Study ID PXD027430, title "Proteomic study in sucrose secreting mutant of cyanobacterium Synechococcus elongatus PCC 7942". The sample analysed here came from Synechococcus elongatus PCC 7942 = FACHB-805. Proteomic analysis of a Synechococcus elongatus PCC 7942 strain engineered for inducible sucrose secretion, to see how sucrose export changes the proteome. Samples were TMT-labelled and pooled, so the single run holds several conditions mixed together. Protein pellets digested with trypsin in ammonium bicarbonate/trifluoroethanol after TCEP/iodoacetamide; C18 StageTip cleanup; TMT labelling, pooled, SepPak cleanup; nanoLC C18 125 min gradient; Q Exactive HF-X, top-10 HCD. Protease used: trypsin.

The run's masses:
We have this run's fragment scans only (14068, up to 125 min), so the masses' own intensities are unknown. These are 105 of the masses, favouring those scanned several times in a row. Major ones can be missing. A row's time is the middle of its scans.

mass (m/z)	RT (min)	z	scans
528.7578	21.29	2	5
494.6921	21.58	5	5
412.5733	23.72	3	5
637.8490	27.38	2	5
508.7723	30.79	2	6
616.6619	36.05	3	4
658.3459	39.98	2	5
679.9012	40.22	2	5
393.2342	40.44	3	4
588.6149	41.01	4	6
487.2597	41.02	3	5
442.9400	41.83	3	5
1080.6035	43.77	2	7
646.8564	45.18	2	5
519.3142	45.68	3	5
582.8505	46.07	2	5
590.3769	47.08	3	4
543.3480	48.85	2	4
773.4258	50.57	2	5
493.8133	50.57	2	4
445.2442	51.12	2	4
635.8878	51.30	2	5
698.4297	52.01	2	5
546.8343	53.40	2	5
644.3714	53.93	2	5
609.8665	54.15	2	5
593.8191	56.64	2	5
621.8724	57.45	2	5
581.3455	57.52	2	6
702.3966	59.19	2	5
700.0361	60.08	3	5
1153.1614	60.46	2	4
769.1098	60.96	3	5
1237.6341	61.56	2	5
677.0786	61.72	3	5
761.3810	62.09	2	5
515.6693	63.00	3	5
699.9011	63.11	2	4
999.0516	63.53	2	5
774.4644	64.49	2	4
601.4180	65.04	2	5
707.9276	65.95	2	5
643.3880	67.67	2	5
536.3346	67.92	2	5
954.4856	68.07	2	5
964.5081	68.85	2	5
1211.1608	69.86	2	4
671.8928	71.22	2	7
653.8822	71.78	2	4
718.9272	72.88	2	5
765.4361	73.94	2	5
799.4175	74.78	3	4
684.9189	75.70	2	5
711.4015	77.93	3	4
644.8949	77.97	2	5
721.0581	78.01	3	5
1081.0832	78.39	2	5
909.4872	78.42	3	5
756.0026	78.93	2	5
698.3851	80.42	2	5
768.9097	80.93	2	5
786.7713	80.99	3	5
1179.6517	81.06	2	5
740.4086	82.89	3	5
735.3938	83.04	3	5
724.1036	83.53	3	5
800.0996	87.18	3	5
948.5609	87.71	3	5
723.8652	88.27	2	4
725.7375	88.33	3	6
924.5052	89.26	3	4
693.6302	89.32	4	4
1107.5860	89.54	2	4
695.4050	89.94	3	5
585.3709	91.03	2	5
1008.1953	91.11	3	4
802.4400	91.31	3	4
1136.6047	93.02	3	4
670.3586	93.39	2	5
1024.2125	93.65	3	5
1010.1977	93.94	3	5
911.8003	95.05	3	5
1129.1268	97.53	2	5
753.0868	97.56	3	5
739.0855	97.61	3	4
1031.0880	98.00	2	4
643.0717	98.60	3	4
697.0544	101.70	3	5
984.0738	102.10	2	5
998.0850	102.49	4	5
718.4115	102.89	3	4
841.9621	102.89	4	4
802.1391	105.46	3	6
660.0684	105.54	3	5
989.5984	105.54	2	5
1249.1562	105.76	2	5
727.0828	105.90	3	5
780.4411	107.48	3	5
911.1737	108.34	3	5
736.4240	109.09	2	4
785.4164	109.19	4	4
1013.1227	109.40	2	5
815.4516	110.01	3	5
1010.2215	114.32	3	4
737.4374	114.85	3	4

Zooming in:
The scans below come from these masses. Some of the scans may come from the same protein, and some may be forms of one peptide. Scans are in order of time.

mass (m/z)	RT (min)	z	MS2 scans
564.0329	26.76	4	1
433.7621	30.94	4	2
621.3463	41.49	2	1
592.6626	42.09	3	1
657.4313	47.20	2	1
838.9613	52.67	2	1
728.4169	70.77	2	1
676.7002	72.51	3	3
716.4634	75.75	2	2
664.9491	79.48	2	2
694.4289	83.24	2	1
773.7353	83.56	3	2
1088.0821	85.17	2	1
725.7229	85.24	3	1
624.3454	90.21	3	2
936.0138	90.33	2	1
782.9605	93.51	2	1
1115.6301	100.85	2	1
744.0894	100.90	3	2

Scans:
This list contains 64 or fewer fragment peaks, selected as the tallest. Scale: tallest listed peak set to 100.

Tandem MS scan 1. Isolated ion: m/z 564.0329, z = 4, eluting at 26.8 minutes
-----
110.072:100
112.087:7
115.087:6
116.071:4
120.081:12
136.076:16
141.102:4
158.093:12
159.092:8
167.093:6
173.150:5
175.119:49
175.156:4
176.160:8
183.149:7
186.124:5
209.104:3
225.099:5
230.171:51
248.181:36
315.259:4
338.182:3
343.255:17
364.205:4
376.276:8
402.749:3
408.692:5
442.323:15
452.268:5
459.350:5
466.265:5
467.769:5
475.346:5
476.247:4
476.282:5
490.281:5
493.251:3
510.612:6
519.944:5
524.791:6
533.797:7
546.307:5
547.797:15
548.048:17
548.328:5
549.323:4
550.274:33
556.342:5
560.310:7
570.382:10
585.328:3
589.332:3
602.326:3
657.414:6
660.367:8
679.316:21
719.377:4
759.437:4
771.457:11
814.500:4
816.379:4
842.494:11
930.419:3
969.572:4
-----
Interpretation: (tmt)-IVQSNAHSAWNHEGGNFR
Reliability: 0.99
Competing matches: none in contention
Protein: Adenylosuccinate lyase (Synpcc7942_0315, Q31RH2)
Annotated peaks:
110.072 → imm(H)
230.171 → cleaved tag
175.119 → y1
550.274 → y5
679.316 → y6
343.255 → b1
442.323 → b2
120.081 → imm(F)
158.093 → y1-NH3
842.494 → b6
771.457 → b5
570.382 → b3
159.092 → imm(W)
112.087 → imm(R-NH3)
560.310 → b9-H2O 2+
533.797 → b8 2+
657.414 → b4
524.791 → b8-H2O 2+
490.281 → b7 2+
408.692 → y7 2+
225.099 → int(HS)
315.259 → a1
719.377 → b11 2+
814.500 → a6
816.379 → y7
493.251 → y4
209.104 → int(AH)
930.419 → y8

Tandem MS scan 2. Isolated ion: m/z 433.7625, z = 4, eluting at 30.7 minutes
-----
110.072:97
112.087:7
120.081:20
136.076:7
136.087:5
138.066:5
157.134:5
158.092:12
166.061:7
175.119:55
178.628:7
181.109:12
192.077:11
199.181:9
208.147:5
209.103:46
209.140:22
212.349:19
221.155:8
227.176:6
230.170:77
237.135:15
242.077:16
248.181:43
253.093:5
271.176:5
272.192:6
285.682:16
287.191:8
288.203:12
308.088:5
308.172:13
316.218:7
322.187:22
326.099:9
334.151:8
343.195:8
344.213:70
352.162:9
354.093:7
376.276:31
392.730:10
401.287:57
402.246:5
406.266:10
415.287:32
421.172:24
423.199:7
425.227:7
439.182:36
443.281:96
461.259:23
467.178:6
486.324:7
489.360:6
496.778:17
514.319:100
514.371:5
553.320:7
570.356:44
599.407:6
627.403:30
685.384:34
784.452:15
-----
Interpretation: (tmt)-NVAIIAHVDHGK(tmt)
Reliability: 0.99
Competing matches: none in contention
Protein: Large ribosomal subunit assembly factor BipA (bipA, Q31N14)
Annotated peaks:
514.319 → b3
110.072 → imm(H)
443.281 → b2
230.170 → cleaved tag
344.213 → b1
209.103 → int(AH)
570.356 → y3
685.384 → y4
415.287 → a2
376.276 → y1
627.403 → b4
461.259 → y6 2+
209.140 → int(HV-CO)
322.187 → int(IAH)
496.778 → y7 2+
285.682 → y3 2+
237.135 → int(HV)
784.452 → y5
308.172 → int(AHV)
181.109 → int(AH-CO)
392.730 → y5 2+
352.162 → int(HVD)
199.181 → int(II-CO)
343.195 → y4 2+
423.199 → int(AHVD)
486.324 → a3
316.218 → a1
553.320 → y8 2+
599.407 → a4
227.176 → int(II)
253.093 → int(DH)

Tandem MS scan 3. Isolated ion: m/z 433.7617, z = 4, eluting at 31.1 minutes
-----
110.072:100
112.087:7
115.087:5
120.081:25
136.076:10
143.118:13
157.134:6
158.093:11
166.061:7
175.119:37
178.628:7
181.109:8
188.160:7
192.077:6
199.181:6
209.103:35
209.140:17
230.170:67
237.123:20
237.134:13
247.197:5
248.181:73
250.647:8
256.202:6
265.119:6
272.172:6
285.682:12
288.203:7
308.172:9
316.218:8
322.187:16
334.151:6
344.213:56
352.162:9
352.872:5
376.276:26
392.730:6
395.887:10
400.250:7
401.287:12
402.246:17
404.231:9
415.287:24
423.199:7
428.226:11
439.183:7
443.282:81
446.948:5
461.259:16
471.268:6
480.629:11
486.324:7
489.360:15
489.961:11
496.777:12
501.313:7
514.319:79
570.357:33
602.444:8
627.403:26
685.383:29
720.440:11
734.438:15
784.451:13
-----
The same precursor as scan 2 and at about the same time. Shared peaks include scan 2's y1, y3, y3 2+, y4, y5, y5 2+, y6 2+ and y7 2+.
Interpretation: (tmt)-NVAIIAHVDHGK(tmt)
Reliability: 0.99
Competing matches: none in contention
Protein: Large ribosomal subunit assembly factor BipA (bipA, Q31N14)
Annotated peaks:
110.072 → imm(H)
443.282 → b2
514.319 → b3
230.170 → cleaved tag
344.213 → b1
209.103 → int(AH)
570.357 → y3
685.383 → y4
627.403 → b4
376.276 → y1
415.287 → a2
209.140 → int(HV-CO)
322.187 → int(IAH)
461.259 → y6 2+
784.451 → y5
237.134 → int(HV)
285.682 → y3 2+
496.777 → y7 2+
352.162 → int(HVD)
308.172 → int(AHV)
181.109 → int(AH-CO)
316.218 → a1
423.199 → int(AHVD)
486.324 → a3
392.730 → y5 2+

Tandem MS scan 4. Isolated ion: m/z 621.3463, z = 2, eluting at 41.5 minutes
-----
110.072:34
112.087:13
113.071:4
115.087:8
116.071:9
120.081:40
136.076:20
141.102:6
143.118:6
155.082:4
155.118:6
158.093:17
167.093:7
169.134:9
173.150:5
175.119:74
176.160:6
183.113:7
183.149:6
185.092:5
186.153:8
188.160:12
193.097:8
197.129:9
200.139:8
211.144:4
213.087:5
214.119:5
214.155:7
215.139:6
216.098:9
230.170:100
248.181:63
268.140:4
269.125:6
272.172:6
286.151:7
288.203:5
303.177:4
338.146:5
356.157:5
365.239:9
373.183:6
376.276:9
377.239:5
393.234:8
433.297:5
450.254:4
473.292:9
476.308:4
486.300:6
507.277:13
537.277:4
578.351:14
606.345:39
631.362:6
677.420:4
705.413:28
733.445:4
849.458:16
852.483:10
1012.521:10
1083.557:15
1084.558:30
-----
Interpretation: (tmt)-YGGVVFSQR
Reliability: 0.99
Competing matches: none in contention
Protein: Adenylosuccinate lyase (Synpcc7942_0315, Q31RH2)
Annotated peaks:
230.170 → cleaved tag
175.119 → y1
120.081 → imm(F)
606.345 → b4
705.413 → b5
136.076 → imm(Y)
158.093 → y1-NH3
849.458 → y8
578.351 → a4
507.277 → b3
112.087 → imm(R-NH3)
852.483 → b6
365.239 → a1
393.234 → b1
286.151 → y2-NH3
373.183 → y3-NH3
214.119 → int(GGV)
677.420 → a5
303.177 → y2
537.277 → y4
450.254 → b2

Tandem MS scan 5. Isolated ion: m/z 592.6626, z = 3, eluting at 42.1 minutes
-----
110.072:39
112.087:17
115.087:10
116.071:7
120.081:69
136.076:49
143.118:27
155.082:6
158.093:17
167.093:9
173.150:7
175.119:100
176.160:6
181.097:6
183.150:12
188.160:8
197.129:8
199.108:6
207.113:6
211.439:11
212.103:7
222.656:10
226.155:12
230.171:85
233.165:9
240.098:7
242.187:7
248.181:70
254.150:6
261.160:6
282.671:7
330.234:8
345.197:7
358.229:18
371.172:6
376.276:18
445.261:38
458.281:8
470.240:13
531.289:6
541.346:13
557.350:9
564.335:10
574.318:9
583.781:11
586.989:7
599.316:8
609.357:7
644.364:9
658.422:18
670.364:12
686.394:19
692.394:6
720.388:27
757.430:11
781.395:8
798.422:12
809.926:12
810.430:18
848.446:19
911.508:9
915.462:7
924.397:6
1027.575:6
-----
Interpretation: (tmt)-QSFQQLQNELRR
Reliability: 0.99
Competing matches: none in contention
Protein: PGM1 C-terminal domain-containing protein (Synpcc7942_0420, Q31R67)
Annotated peaks:
175.119 → y1
230.171 → cleaved tag
120.081 → imm(F)
445.261 → b2
720.388 → b4
848.446 → b5
358.229 → b1
112.087 → imm(R-NH3)
158.093 → y1-NH3
798.422 → y6-NH3
670.364 → y5-NH3
222.656 → y3 2+
564.335 → a3
911.508 → y7-NH3
574.318 → b3-H2O
330.234 → a1
586.989 → precursor-NH3 3+
692.394 → a4

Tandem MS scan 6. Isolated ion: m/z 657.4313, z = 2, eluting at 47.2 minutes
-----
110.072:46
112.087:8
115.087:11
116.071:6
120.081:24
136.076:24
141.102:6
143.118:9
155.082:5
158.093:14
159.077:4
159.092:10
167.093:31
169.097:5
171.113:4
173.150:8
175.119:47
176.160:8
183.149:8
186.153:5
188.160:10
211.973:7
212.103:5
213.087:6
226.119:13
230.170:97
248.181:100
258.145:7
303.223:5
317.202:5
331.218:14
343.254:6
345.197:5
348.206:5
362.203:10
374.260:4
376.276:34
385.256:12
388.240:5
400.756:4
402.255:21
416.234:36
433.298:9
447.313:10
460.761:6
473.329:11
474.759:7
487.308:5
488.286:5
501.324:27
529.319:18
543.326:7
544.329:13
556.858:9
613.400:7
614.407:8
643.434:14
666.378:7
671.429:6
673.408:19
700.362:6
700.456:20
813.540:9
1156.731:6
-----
Interpretation: (tmt)-TAVIGPGLK(tmt)
Reliability: 0.99
Competing matches: none in contention
Protein: Large-conductance mechanosensitive channel (mscL, Q31LP8)
Annotated peaks:
230.170 → cleaved tag
376.276 → y1
501.324 → b3
402.255 → b2
700.456 → y5
331.218 → b1
643.434 → y4
473.329 → a3
813.540 → y6
614.407 → b4
671.429 → b5
303.223 → a1
374.260 → a2

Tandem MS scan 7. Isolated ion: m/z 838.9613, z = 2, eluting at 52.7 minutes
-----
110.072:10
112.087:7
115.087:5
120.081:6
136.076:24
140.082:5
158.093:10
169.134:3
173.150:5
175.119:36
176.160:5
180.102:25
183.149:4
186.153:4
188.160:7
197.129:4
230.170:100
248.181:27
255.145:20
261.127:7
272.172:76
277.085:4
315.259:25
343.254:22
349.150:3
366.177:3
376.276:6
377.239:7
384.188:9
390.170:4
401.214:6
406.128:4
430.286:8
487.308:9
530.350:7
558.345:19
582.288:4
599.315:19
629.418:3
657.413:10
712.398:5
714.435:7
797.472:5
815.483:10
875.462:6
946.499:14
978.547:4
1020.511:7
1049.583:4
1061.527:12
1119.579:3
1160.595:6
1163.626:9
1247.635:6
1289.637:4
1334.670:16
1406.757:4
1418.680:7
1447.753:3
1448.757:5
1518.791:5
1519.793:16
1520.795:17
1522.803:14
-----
Interpretation: (tmt)-ISGAVGTYANIEPR
Reliability: 0.99
Competing matches: none in contention
Protein: Adenylosuccinate lyase (Synpcc7942_0315, Q31RH2)
Annotated peaks:
230.170 → cleaved tag
272.172 → y2
175.119 → y1
315.259 → a1
136.076 → imm(Y)
343.254 → b1
255.145 → y2-NH3
558.345 → b4
1334.670 → y13
657.413 → b5
815.483 → b7
158.093 → y1-NH3
384.188 → y3-NH3
1163.626 → b10
487.308 → b3
430.286 → b2
530.350 → a4
1020.511 → y9
714.435 → b6
112.087 → imm(R-NH3)
401.214 → y3
1247.635 → y12
797.472 → b7-H2O
978.547 → b8
1049.583 → b9
1119.579 → y10
629.418 → a5
349.150 → int(YAN)

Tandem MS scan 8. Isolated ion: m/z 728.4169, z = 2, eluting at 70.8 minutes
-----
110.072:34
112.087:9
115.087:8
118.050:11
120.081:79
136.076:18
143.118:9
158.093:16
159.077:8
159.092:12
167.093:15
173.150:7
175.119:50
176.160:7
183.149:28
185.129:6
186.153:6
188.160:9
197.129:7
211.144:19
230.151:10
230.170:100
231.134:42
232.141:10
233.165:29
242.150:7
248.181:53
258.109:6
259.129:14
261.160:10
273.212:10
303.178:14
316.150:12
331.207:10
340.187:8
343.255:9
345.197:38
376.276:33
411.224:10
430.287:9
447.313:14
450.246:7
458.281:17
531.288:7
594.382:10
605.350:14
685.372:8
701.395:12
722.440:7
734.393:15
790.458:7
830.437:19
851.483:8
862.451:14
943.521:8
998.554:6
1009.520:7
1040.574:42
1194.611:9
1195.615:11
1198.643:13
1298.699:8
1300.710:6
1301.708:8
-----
Interpretation: (tmt)-DLFEQFAK(tmt)
Reliability: 0.99
Competing matches: none in contention
Protein: Carbonic anhydrase (ccaA, P27134)
Annotated peaks:
230.170 → cleaved tag
120.081 → imm(F)
345.197 → b1
376.276 → y1
458.281 → b2
734.393 → b4
447.313 → y2
862.451 → b5
605.350 → b3
594.382 → y3
430.287 → a2
851.483 → y5
1009.520 → b6
722.440 → y4
998.554 → y6

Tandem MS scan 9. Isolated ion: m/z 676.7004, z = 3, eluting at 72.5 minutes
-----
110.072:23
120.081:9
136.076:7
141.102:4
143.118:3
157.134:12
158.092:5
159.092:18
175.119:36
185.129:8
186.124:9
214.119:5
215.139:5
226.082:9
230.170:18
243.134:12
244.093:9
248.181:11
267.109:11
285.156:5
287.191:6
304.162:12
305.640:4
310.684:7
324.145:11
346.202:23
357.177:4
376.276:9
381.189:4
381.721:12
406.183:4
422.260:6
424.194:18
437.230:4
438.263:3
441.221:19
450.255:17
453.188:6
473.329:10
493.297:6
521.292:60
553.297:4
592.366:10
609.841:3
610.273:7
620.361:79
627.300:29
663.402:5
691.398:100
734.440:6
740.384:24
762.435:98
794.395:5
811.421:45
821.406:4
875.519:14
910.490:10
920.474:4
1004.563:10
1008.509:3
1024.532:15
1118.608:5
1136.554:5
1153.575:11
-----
Interpretation: (tmt)-GYAVAALENVALWHER
Reliability: 0.99
Competing matches: none in contention
Protein: Adenylosuccinate lyase (Synpcc7942_0315, Q31RH2)
Annotated peaks:
691.398 → b5
762.435 → b6
620.361 → b4
521.292 → b3
811.421 → y6
175.119 → y1
627.300 → y4
740.384 → y5
110.072 → imm(H)
441.221 → y3
230.170 → cleaved tag
424.194 → y3-NH3
159.092 → imm(W)
450.255 → b2
1024.532 → y8
875.519 → b7
243.134 → int(LE)
157.134 → int(AL-CO)
304.162 → y2
1153.575 → y9
324.145 → int(WH)
267.109 → int(HE)
592.366 → a4
910.490 → y7
1004.563 → b8
186.124 → int(NV-CO)
244.093 → int(EN)
226.082 → int(EN-H2O)
185.129 → int(AL)
136.076 → imm(Y)
610.273 → y4-NH3
734.440 → a6
493.297 → a3
422.260 → a2
453.188 → int(WHE)
287.191 → b1
1118.608 → b9
794.395 → y6-NH3
214.119 → int(NV)
663.402 → a5
285.156 → int(NVA)
215.139 → int(LE-CO)
1136.554 → y9-NH3
158.092 → y1-NH3
357.177 → int(LEN)
305.640 → y4-NH3 2+
437.230 → int(LWH)

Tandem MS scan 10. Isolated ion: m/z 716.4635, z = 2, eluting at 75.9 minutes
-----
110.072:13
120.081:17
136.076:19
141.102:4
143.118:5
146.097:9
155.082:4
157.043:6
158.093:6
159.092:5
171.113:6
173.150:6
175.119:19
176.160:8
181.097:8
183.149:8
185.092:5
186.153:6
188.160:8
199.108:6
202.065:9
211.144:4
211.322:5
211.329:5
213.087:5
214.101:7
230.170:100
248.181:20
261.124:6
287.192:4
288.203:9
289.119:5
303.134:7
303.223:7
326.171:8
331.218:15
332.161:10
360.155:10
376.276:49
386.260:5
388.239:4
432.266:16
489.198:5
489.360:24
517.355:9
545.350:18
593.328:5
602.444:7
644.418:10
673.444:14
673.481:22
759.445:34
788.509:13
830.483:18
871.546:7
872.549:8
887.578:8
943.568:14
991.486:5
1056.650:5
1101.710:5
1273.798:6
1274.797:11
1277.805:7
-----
Interpretation: (tmt)-TTLVDALLK(tmt)
Reliability: 0.99
Competing matches: none in contention
Protein: Large ribosomal subunit assembly factor BipA (bipA, Q31N14)
Annotated peaks:
230.170 → cleaved tag
376.276 → y1
759.445 → b5
489.360 → y2
673.481 → y4
830.483 → b6
545.350 → b3
432.266 → b2
331.218 → b1
943.568 → b7
788.509 → y5
644.418 → b4
517.355 → a3
887.578 → y6
303.223 → a1
602.444 → y3
1101.710 → y8
1056.650 → b8

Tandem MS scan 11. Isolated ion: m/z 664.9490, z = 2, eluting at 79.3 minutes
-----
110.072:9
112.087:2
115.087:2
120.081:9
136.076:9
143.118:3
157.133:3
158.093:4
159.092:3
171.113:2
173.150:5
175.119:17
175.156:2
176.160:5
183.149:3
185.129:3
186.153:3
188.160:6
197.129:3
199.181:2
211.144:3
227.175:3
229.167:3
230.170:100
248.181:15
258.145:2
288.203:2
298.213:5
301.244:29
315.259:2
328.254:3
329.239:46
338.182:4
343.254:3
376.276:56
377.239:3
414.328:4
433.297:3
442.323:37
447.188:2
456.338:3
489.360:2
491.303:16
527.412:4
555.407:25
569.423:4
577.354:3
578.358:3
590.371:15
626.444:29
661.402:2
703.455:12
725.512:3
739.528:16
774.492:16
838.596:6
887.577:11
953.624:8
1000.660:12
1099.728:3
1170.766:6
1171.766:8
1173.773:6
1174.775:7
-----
Interpretation: (tmt)-VLLALVDK(tmt)
Reliability: 0.99
Competing matches: none in contention
Protein: Adenylosuccinate lyase (Synpcc7942_0315, Q31RH2)
Annotated peaks:
230.170 → cleaved tag
376.276 → y1
329.239 → b1
442.323 → b2
301.244 → a1
626.444 → b4
555.407 → b3
491.303 → y2
739.528 → b5
774.492 → y5
590.371 → y3
703.455 → y4
1000.660 → y7
887.577 → y6
953.624 → b7
838.596 → b6
298.213 → int(LLA)
414.328 → a2
527.412 → a3
185.129 → int(LA)
227.175 → int(LL)
157.133 → int(LA-CO)
199.181 → int(LL-CO)

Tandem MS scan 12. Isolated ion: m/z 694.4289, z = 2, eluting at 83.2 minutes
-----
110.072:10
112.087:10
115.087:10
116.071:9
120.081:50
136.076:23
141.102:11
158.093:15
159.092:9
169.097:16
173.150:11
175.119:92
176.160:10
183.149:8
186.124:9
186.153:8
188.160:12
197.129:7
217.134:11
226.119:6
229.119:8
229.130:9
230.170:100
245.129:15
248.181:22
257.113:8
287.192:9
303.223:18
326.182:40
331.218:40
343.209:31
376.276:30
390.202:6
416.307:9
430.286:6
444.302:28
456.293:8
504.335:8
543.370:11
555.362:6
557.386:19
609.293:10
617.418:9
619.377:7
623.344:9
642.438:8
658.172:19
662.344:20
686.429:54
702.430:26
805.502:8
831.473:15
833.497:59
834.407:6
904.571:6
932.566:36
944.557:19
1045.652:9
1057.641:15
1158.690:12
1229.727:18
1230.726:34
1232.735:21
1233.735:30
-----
Interpretation: (tmt)-TILEFVIPAR
Reliability: 0.99
Competing matches: none in contention
Protein: Large ribosomal subunit assembly factor BipA (bipA, Q31N14)
Annotated peaks:
230.170 → cleaved tag
175.119 → y1
833.497 → b5
686.429 → b4
120.081 → imm(F)
331.218 → b1
326.182 → y3-NH3
932.566 → b6
343.209 → y3
444.302 → b2
702.430 → y6
944.557 → y8
557.386 → b3
303.223 → a1
169.097 → int(PA)
1057.641 → y9
831.473 → y7
158.093 → y1-NH3
141.102 → int(PA-CO)
112.087 → imm(R-NH3)
1045.652 → b7
416.307 → a2
229.130 → y2-NH3
456.293 → y4
805.502 → a5
390.202 → int(LEF)
904.571 → a6
555.362 → y5

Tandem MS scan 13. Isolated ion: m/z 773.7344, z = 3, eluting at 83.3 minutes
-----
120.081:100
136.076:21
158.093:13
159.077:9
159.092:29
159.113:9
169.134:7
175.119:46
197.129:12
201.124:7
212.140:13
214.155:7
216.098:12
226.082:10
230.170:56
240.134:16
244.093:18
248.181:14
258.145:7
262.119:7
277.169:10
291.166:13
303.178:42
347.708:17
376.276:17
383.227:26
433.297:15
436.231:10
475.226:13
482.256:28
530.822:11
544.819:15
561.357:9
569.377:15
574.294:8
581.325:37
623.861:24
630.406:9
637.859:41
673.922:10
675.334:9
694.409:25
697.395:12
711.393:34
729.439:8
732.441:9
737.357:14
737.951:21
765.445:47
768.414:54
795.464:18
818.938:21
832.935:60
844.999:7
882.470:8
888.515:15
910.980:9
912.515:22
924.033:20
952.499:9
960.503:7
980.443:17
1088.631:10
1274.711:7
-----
Interpretation: (tmt)-HDVIAFLTNVNEYVGDAGR
Reliability: 0.99
Competing matches: none in contention
Protein: Adenylosuccinate lyase (Synpcc7942_0315, Q31RH2)
Annotated peaks:
120.081 → imm(F)
230.170 → cleaved tag
765.445 → b5
175.119 → y1
303.178 → y3
581.325 → b3
482.256 → b2
383.227 → b5 2+
694.409 → b4
912.515 → b6
136.076 → imm(Y)
244.093 → int(GDA)
980.443 → y9
347.708 → b4 2+
737.357 → y7
158.093 → y1-NH3
291.166 → b3 2+
475.226 → y5
574.294 → y6
Likely co-fragmented peptide: (tmt)-ILRPESYWFNEVGTVASVDQSGIK(tmt)YPVVVR (5+, m/z 774.23): y5 569.377, y6 732.441, b7 1088.631, b8 1274.711

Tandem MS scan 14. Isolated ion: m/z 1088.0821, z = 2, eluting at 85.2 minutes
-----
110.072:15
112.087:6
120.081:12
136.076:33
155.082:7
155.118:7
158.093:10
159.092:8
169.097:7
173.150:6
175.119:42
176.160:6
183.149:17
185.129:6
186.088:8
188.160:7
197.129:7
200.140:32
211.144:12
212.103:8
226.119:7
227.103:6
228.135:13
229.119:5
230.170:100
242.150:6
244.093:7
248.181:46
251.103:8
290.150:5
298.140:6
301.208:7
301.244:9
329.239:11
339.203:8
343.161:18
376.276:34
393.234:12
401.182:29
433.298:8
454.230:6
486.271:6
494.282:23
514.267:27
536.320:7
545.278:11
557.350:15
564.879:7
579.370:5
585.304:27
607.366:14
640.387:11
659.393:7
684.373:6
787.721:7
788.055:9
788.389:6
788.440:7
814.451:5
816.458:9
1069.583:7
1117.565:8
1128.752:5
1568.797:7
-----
Interpretation: (tmt)-YTLPAMGGLWTDTYK(tmt)
Reliability: 0.90
Competing matches: none in contention
Protein: Adenylosuccinate lyase (Synpcc7942_0315, Q31RH2)
Annotated peaks:
230.170 → cleaved tag
376.276 → y1
136.076 → imm(Y)
494.282 → b2
607.366 → b3
393.234 → b1
640.387 → y3
159.092 → imm(W)
1568.797 → y12
579.370 → a3
Likely co-fragmented peptide: (tmt)-VLDAADQDWDLAAEVASR (2+, m/z 1087.55): y1 175.119, b3 557.350, b6 814.451, y8 816.458, y10 1117.565

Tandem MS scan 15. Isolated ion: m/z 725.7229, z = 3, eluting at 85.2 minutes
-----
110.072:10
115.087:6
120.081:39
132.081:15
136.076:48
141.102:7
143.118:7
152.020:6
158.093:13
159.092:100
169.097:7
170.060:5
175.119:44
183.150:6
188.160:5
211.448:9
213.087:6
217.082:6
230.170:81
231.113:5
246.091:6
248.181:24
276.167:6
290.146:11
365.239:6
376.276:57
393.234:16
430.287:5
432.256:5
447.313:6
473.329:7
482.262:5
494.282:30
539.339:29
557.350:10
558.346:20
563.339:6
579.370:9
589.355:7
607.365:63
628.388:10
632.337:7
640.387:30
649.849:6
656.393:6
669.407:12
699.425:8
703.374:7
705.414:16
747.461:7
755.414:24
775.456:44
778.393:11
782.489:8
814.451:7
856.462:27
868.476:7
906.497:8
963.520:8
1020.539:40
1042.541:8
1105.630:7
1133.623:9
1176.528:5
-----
Same neutral mass as scan 14, at another charge and at about the same time. Shared peaks include that scan's b1, b2, b3, y1 and y3.
Interpretation: (tmt)-YTLPAMGGLWTDTYK(tmt)
Reliability: 0.99
Competing matches: none in contention
Protein: Adenylosuccinate lyase (Synpcc7942_0315, Q31RH2)
Annotated peaks:
159.092 → imm(W)
230.170 → cleaved tag
607.365 → b3
376.276 → y1
136.076 → imm(Y)
775.456 → b5
1020.539 → b8
494.282 → b2
640.387 → y3
539.339 → y2
856.462 → y5
755.414 → y4
393.234 → b1
1133.623 → b9
579.370 → a3
963.520 → b7
1042.541 → y6
906.497 → b6
169.097 → int(PA)
1105.630 → a9
589.355 → b3-H2O
141.102 → int(PA-CO)
747.461 → a5
217.082 → int(TD)
365.239 → a1
246.091 → int(MGG)
Likely co-fragmented peptide: (tmt)-VLDAADQDWDLAAEVASR (3+, m/z 725.37): y1 175.119, y4 432.256, b3 557.350, b4 628.388, y6 632.337, b5 699.425, y7 703.374, b6 814.451

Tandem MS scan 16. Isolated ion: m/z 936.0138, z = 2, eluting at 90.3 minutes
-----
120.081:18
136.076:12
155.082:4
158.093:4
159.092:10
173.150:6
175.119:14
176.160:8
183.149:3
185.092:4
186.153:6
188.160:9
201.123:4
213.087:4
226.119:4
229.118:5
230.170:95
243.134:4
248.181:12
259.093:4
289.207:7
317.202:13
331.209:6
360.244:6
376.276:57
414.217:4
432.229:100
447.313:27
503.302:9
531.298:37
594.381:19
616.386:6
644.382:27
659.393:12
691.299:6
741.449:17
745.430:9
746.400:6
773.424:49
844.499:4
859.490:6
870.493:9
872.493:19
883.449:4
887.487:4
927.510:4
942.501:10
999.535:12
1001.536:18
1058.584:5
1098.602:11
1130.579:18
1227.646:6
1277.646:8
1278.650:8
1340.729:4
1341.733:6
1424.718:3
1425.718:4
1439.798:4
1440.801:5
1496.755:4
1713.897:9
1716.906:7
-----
Interpretation: (tmt)-SDVLEVEEFFAK(tmt)
Reliability: 0.99
Competing matches: none in contention
Protein: Adenylosuccinate lyase (Synpcc7942_0315, Q31RH2)
Annotated peaks:
432.229 → b2
230.170 → cleaved tag
376.276 → y1
773.424 → b5
531.298 → b3
644.382 → b4
447.313 → y2
594.381 → y3
872.493 → b6
120.081 → imm(F)
1001.536 → b7
1130.579 → b8
741.449 → y4
317.202 → b1
999.535 → y6
1098.602 → y7
870.493 → y5
503.302 → a3
745.430 → a5
1278.650 → b9 isotope
1277.646 → b9
289.207 → a1
1341.733 → y9 isotope
1227.646 → y8
616.386 → a4
1440.801 → y10 isotope
229.118 → int(EV)
1425.718 → b10 isotope
259.093 → int(EE)
1340.729 → y9
243.134 → int(LE)
844.499 → a6
1439.798 → y10
414.217 → b2-H2O
201.123 → int(EV-CO)
1424.718 → b10

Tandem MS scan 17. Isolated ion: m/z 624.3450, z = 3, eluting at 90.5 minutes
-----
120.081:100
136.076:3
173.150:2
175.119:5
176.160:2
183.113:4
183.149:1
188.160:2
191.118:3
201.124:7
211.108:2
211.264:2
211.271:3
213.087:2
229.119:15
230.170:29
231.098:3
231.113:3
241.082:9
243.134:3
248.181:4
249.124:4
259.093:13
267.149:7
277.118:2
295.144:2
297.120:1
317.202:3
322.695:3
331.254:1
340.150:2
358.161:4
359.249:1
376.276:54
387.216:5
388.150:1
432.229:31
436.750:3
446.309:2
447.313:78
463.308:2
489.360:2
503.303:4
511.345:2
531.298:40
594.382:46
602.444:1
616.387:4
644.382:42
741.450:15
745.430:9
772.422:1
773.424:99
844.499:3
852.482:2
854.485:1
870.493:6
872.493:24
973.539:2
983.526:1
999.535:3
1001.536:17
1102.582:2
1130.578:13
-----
Same neutral mass as scan 16, in a different charge state and at about the same time. Recurring here: scan 16's b7, b8, y1, y2, y3, y4, y5 and y6.
Interpretation: (tmt)-SDVLEVEEFFAK(tmt)
Reliability: 0.99
Competing matches: none in contention
Protein: Adenylosuccinate lyase (Synpcc7942_0315, Q31RH2)
Annotated peaks:
120.081 → imm(F)
773.424 → b5
447.313 → y2
376.276 → y1
594.382 → y3
644.382 → b4
531.298 → b3
432.229 → b2
230.170 → cleaved tag
872.493 → b6
1001.536 → b7
741.450 → y4
229.119 → int(EV)
1130.578 → b8
259.093 → int(EE)
241.082 → int(EE-H2O)
745.430 → a5
201.124 → int(EV-CO)
267.149 → int(FF-CO)
870.493 → y5
358.161 → int(EVE)
249.124 → int(EF-CO)
616.387 → a4
503.303 → a3
231.098 → int(EE-CO)
243.134 → int(LE)
317.202 → b1
844.499 → a6
999.535 → y6
1102.582 → a8
211.108 → int(EV-H2O)
277.118 → int(EF)
852.482 → y5-H2O
973.539 → a7
295.144 → int(FF)
340.150 → int(EVE-H2O)
359.249 → y1-NH3
854.485 → b6-H2O
983.526 → b7-H2O

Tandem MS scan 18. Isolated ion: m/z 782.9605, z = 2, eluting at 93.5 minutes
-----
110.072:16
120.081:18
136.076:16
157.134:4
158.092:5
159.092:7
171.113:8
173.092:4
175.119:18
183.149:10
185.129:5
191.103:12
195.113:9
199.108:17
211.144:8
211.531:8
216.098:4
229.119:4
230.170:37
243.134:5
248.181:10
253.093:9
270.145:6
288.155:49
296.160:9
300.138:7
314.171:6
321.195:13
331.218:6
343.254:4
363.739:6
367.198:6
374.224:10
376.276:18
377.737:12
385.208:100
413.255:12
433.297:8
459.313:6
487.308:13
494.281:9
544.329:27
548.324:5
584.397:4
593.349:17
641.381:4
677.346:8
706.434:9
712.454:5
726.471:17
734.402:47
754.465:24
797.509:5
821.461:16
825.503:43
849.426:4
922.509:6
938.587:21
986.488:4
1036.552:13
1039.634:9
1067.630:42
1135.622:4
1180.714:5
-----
Interpretation: (tmt)-GSLGPIALELPPTA
Reliability: 0.99
Competing matches: none in contention
Protein: Ribosome biogenesis GTPase A (Synpcc7942_1114, Q31P75)
Annotated peaks:
385.208 → y4
288.155 → y3
825.503 → b7
1067.630 → b9
230.170 → cleaved tag
544.329 → b4
754.465 → b6
938.587 → b8
726.471 → a6
199.108 → int(PT)
487.308 → b3
191.103 → y2
183.149 → int(PI-CO)
374.224 → b2
296.160 → int(PPT)
1039.634 → a9
195.113 → int(PP)
171.113 → int(LG)
211.144 → int(PI)
314.171 → int(ALE)
459.313 → a3
270.145 → y3-H2O
367.198 → y4-H2O
1180.714 → b10
797.509 → a7
185.129 → int(IA)
243.134 → int(LE)
157.134 → int(IA-CO)
173.092 → y2-H2O
641.381 → b5

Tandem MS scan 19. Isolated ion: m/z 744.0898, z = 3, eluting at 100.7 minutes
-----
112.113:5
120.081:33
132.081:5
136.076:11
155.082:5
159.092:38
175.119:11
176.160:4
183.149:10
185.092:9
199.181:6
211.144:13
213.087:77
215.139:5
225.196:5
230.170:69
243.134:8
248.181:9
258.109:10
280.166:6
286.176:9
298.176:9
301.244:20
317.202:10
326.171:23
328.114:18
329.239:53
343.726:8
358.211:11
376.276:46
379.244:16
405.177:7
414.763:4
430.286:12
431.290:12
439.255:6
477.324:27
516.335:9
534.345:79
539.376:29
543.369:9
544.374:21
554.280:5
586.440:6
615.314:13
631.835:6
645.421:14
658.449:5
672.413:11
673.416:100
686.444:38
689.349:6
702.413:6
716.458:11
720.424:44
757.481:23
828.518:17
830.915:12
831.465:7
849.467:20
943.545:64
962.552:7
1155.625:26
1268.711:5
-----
Interpretation: (tmt)-VPLFAADPDLLEWGTK(tmt)
Reliability: 0.99
Competing matches: none in contention
Protein: PGM1 C-terminal domain-containing protein (Synpcc7942_0420, Q31R67)
Annotated peaks:
534.345 → y3
213.087 → int(DP)
230.170 → cleaved tag
943.545 → b7
329.239 → b1
376.276 → y1
720.424 → y4
686.444 → b4
159.092 → imm(W)
120.081 → imm(F)
539.376 → b3
477.324 → y2
1155.625 → b9
757.481 → b5
326.171 → int(PDL)
301.244 → a1
849.467 → y5
328.114 → int(DPD)
828.518 → b6
615.314 → int(PLFAAD)
211.144 → int(PL)
358.211 → int(PLF)
183.149 → int(PL-CO)
258.109 → int(AAD)
516.335 → y3-H2O
185.092 → int(DP-CO)
243.134 → int(LE)
405.177 → int(FAAD)
962.552 → y6
439.255 → int(PDLL)
702.413 → y4-H2O
658.449 → a4
215.139 → int(LE-CO)
1268.711 → b10

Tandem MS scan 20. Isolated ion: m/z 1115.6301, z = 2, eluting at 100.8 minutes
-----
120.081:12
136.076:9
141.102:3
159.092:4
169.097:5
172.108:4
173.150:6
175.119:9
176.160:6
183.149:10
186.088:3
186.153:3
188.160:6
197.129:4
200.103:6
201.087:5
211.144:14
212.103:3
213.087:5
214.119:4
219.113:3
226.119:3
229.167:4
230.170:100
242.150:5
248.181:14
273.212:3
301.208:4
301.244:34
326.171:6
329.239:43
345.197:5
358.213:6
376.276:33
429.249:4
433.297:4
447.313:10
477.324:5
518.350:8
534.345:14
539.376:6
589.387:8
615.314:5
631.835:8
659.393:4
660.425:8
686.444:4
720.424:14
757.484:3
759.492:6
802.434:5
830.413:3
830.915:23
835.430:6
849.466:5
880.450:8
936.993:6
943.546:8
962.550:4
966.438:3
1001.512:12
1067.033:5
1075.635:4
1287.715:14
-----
The same neutral mass as scan 19, at another charge and at about the same time. The peaks in common include that scan's b5, b7, y1, y2, y3, y4, y5 and y6.
Interpretation: (tmt)-VPLFAADPDLLEWGTK(tmt)
Reliability: 0.99
Competing matches: none in contention
Protein: PGM1 C-terminal domain-containing protein (Synpcc7942_0420, Q31R67)
Annotated peaks:
230.170 → cleaved tag
329.239 → b1
301.244 → a1
376.276 → y1
720.424 → y4
534.345 → y3
1287.715 → y9
120.081 → imm(F)
943.546 → b7
326.171 → int(PDL)
358.213 → int(PLF)
539.376 → b3
615.314 → int(PLFAAD)
849.466 → y5
477.324 → y2
1075.635 → y7
686.444 → b4
159.092 → imm(W)
429.249 → int(PLFA)
962.550 → y6
757.484 → b5

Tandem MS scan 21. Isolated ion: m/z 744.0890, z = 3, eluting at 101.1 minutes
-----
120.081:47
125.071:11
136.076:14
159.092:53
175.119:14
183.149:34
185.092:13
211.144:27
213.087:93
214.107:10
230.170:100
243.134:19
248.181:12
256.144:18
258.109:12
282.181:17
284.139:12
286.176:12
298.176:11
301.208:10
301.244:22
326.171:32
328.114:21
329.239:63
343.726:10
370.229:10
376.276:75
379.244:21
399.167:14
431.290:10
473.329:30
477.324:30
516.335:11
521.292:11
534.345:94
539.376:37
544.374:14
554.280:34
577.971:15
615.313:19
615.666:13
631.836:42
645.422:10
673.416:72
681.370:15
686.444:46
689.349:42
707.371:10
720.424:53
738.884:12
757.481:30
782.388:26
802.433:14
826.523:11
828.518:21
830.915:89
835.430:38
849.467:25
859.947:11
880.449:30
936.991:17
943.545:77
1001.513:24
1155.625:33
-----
Same neutral mass as scan 20, at another charge and at about the same time. The peaks in common include that scan's b4, b5, b7, y1, y2, y3, y4 and y5.
Interpretation: (tmt)-VPLFAADPDLLEWGTK(tmt)
Reliability: 0.99
Competing matches: none in contention
Protein: PGM1 C-terminal domain-containing protein (Synpcc7942_0420, Q31R67)
Annotated peaks:
230.170 → cleaved tag
534.345 → y3
943.545 → b7
376.276 → y1
329.239 → b1
720.424 → y4
159.092 → imm(W)
120.081 → imm(F)
686.444 → b4
539.376 → b3
1155.625 → b9
326.171 → int(PDL)
477.324 → y2
757.481 → b5
849.467 → y5
301.244 → a1
328.114 → int(DPD)
828.518 → b6
615.313 → int(PLFAAD)
258.109 → int(AAD)
516.335 → y3-H2O

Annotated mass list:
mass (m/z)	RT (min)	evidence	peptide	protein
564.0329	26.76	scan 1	(tmt)-IVQSNAHSAWNHEGGNFR	Adenylosuccinate lyase (Q31RH2)
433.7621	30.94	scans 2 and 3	(tmt)-NVAIIAHVDHGK(tmt)	bipA
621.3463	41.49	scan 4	(tmt)-YGGVVFSQR	Adenylosuccinate lyase (Q31RH2)
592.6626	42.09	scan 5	(tmt)-QSFQQLQNELRR	PGM1 C-terminal domain-containing protein (Q31R67)
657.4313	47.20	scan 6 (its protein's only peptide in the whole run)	(tmt)-TAVIGPGLK(tmt)	mscL (rests on one peptide)
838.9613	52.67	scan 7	(tmt)-ISGAVGTYANIEPR	Adenylosuccinate lyase (Q31RH2)
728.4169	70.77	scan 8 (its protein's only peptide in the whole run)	(tmt)-DLFEQFAK(tmt)	ccaA (rests on one peptide)
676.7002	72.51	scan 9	(tmt)-GYAVAALENVALWHER	Adenylosuccinate lyase (Q31RH2)
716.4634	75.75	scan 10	(tmt)-TTLVDALLK(tmt)	bipA
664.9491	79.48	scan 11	(tmt)-VLLALVDK(tmt)	Adenylosuccinate lyase (Q31RH2)
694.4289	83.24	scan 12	(tmt)-TILEFVIPAR	bipA
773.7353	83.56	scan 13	(tmt)-HDVIAFLTNVNEYVGDAGR	Adenylosuccinate lyase (Q31RH2)
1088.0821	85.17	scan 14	(tmt)-YTLPAMGGLWTDTYK(tmt)	Adenylosuccinate lyase (Q31RH2)
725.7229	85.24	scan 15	(tmt)-YTLPAMGGLWTDTYK(tmt)	Adenylosuccinate lyase (Q31RH2)
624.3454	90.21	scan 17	(tmt)-SDVLEVEEFFAK(tmt)	Adenylosuccinate lyase (Q31RH2)
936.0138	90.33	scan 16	(tmt)-SDVLEVEEFFAK(tmt)	Adenylosuccinate lyase (Q31RH2)
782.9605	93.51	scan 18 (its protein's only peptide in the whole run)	(tmt)-GSLGPIALELPPTA	Ribosome biogenesis GTPase A (Q31P75) (rests on one peptide)
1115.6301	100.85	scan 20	(tmt)-VPLFAADPDLLEWGTK(tmt)	PGM1 C-terminal domain-containing protein (Q31R67)
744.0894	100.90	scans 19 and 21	(tmt)-VPLFAADPDLLEWGTK(tmt)	PGM1 C-terminal domain-containing protein (Q31R67)

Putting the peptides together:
- Scans 1, 4, 7, 9, 11, 13, 14, 15, 16 and 17: 8 peptides of Adenylosuccinate lyase (Synpcc7942_0315, Q31RH2). These scans cover residues 5-19, 68-86, 180-193, 246-257, 286-301, 348-364 and 374-391 of its 431 residues.
- Scans 2, 3, 10 and 12: 3 peptides of Large ribosomal subunit assembly factor BipA (bipA, Q31N14). These scans cover residues 7-27 and 437-446 of its 597 residues.
- Scans 5, 19, 20 and 21: 2 peptides of PGM1 C-terminal domain-containing protein (Synpcc7942_0420, Q31R67). These scans cover residues 6-17 and 161-176 of its 521 residues.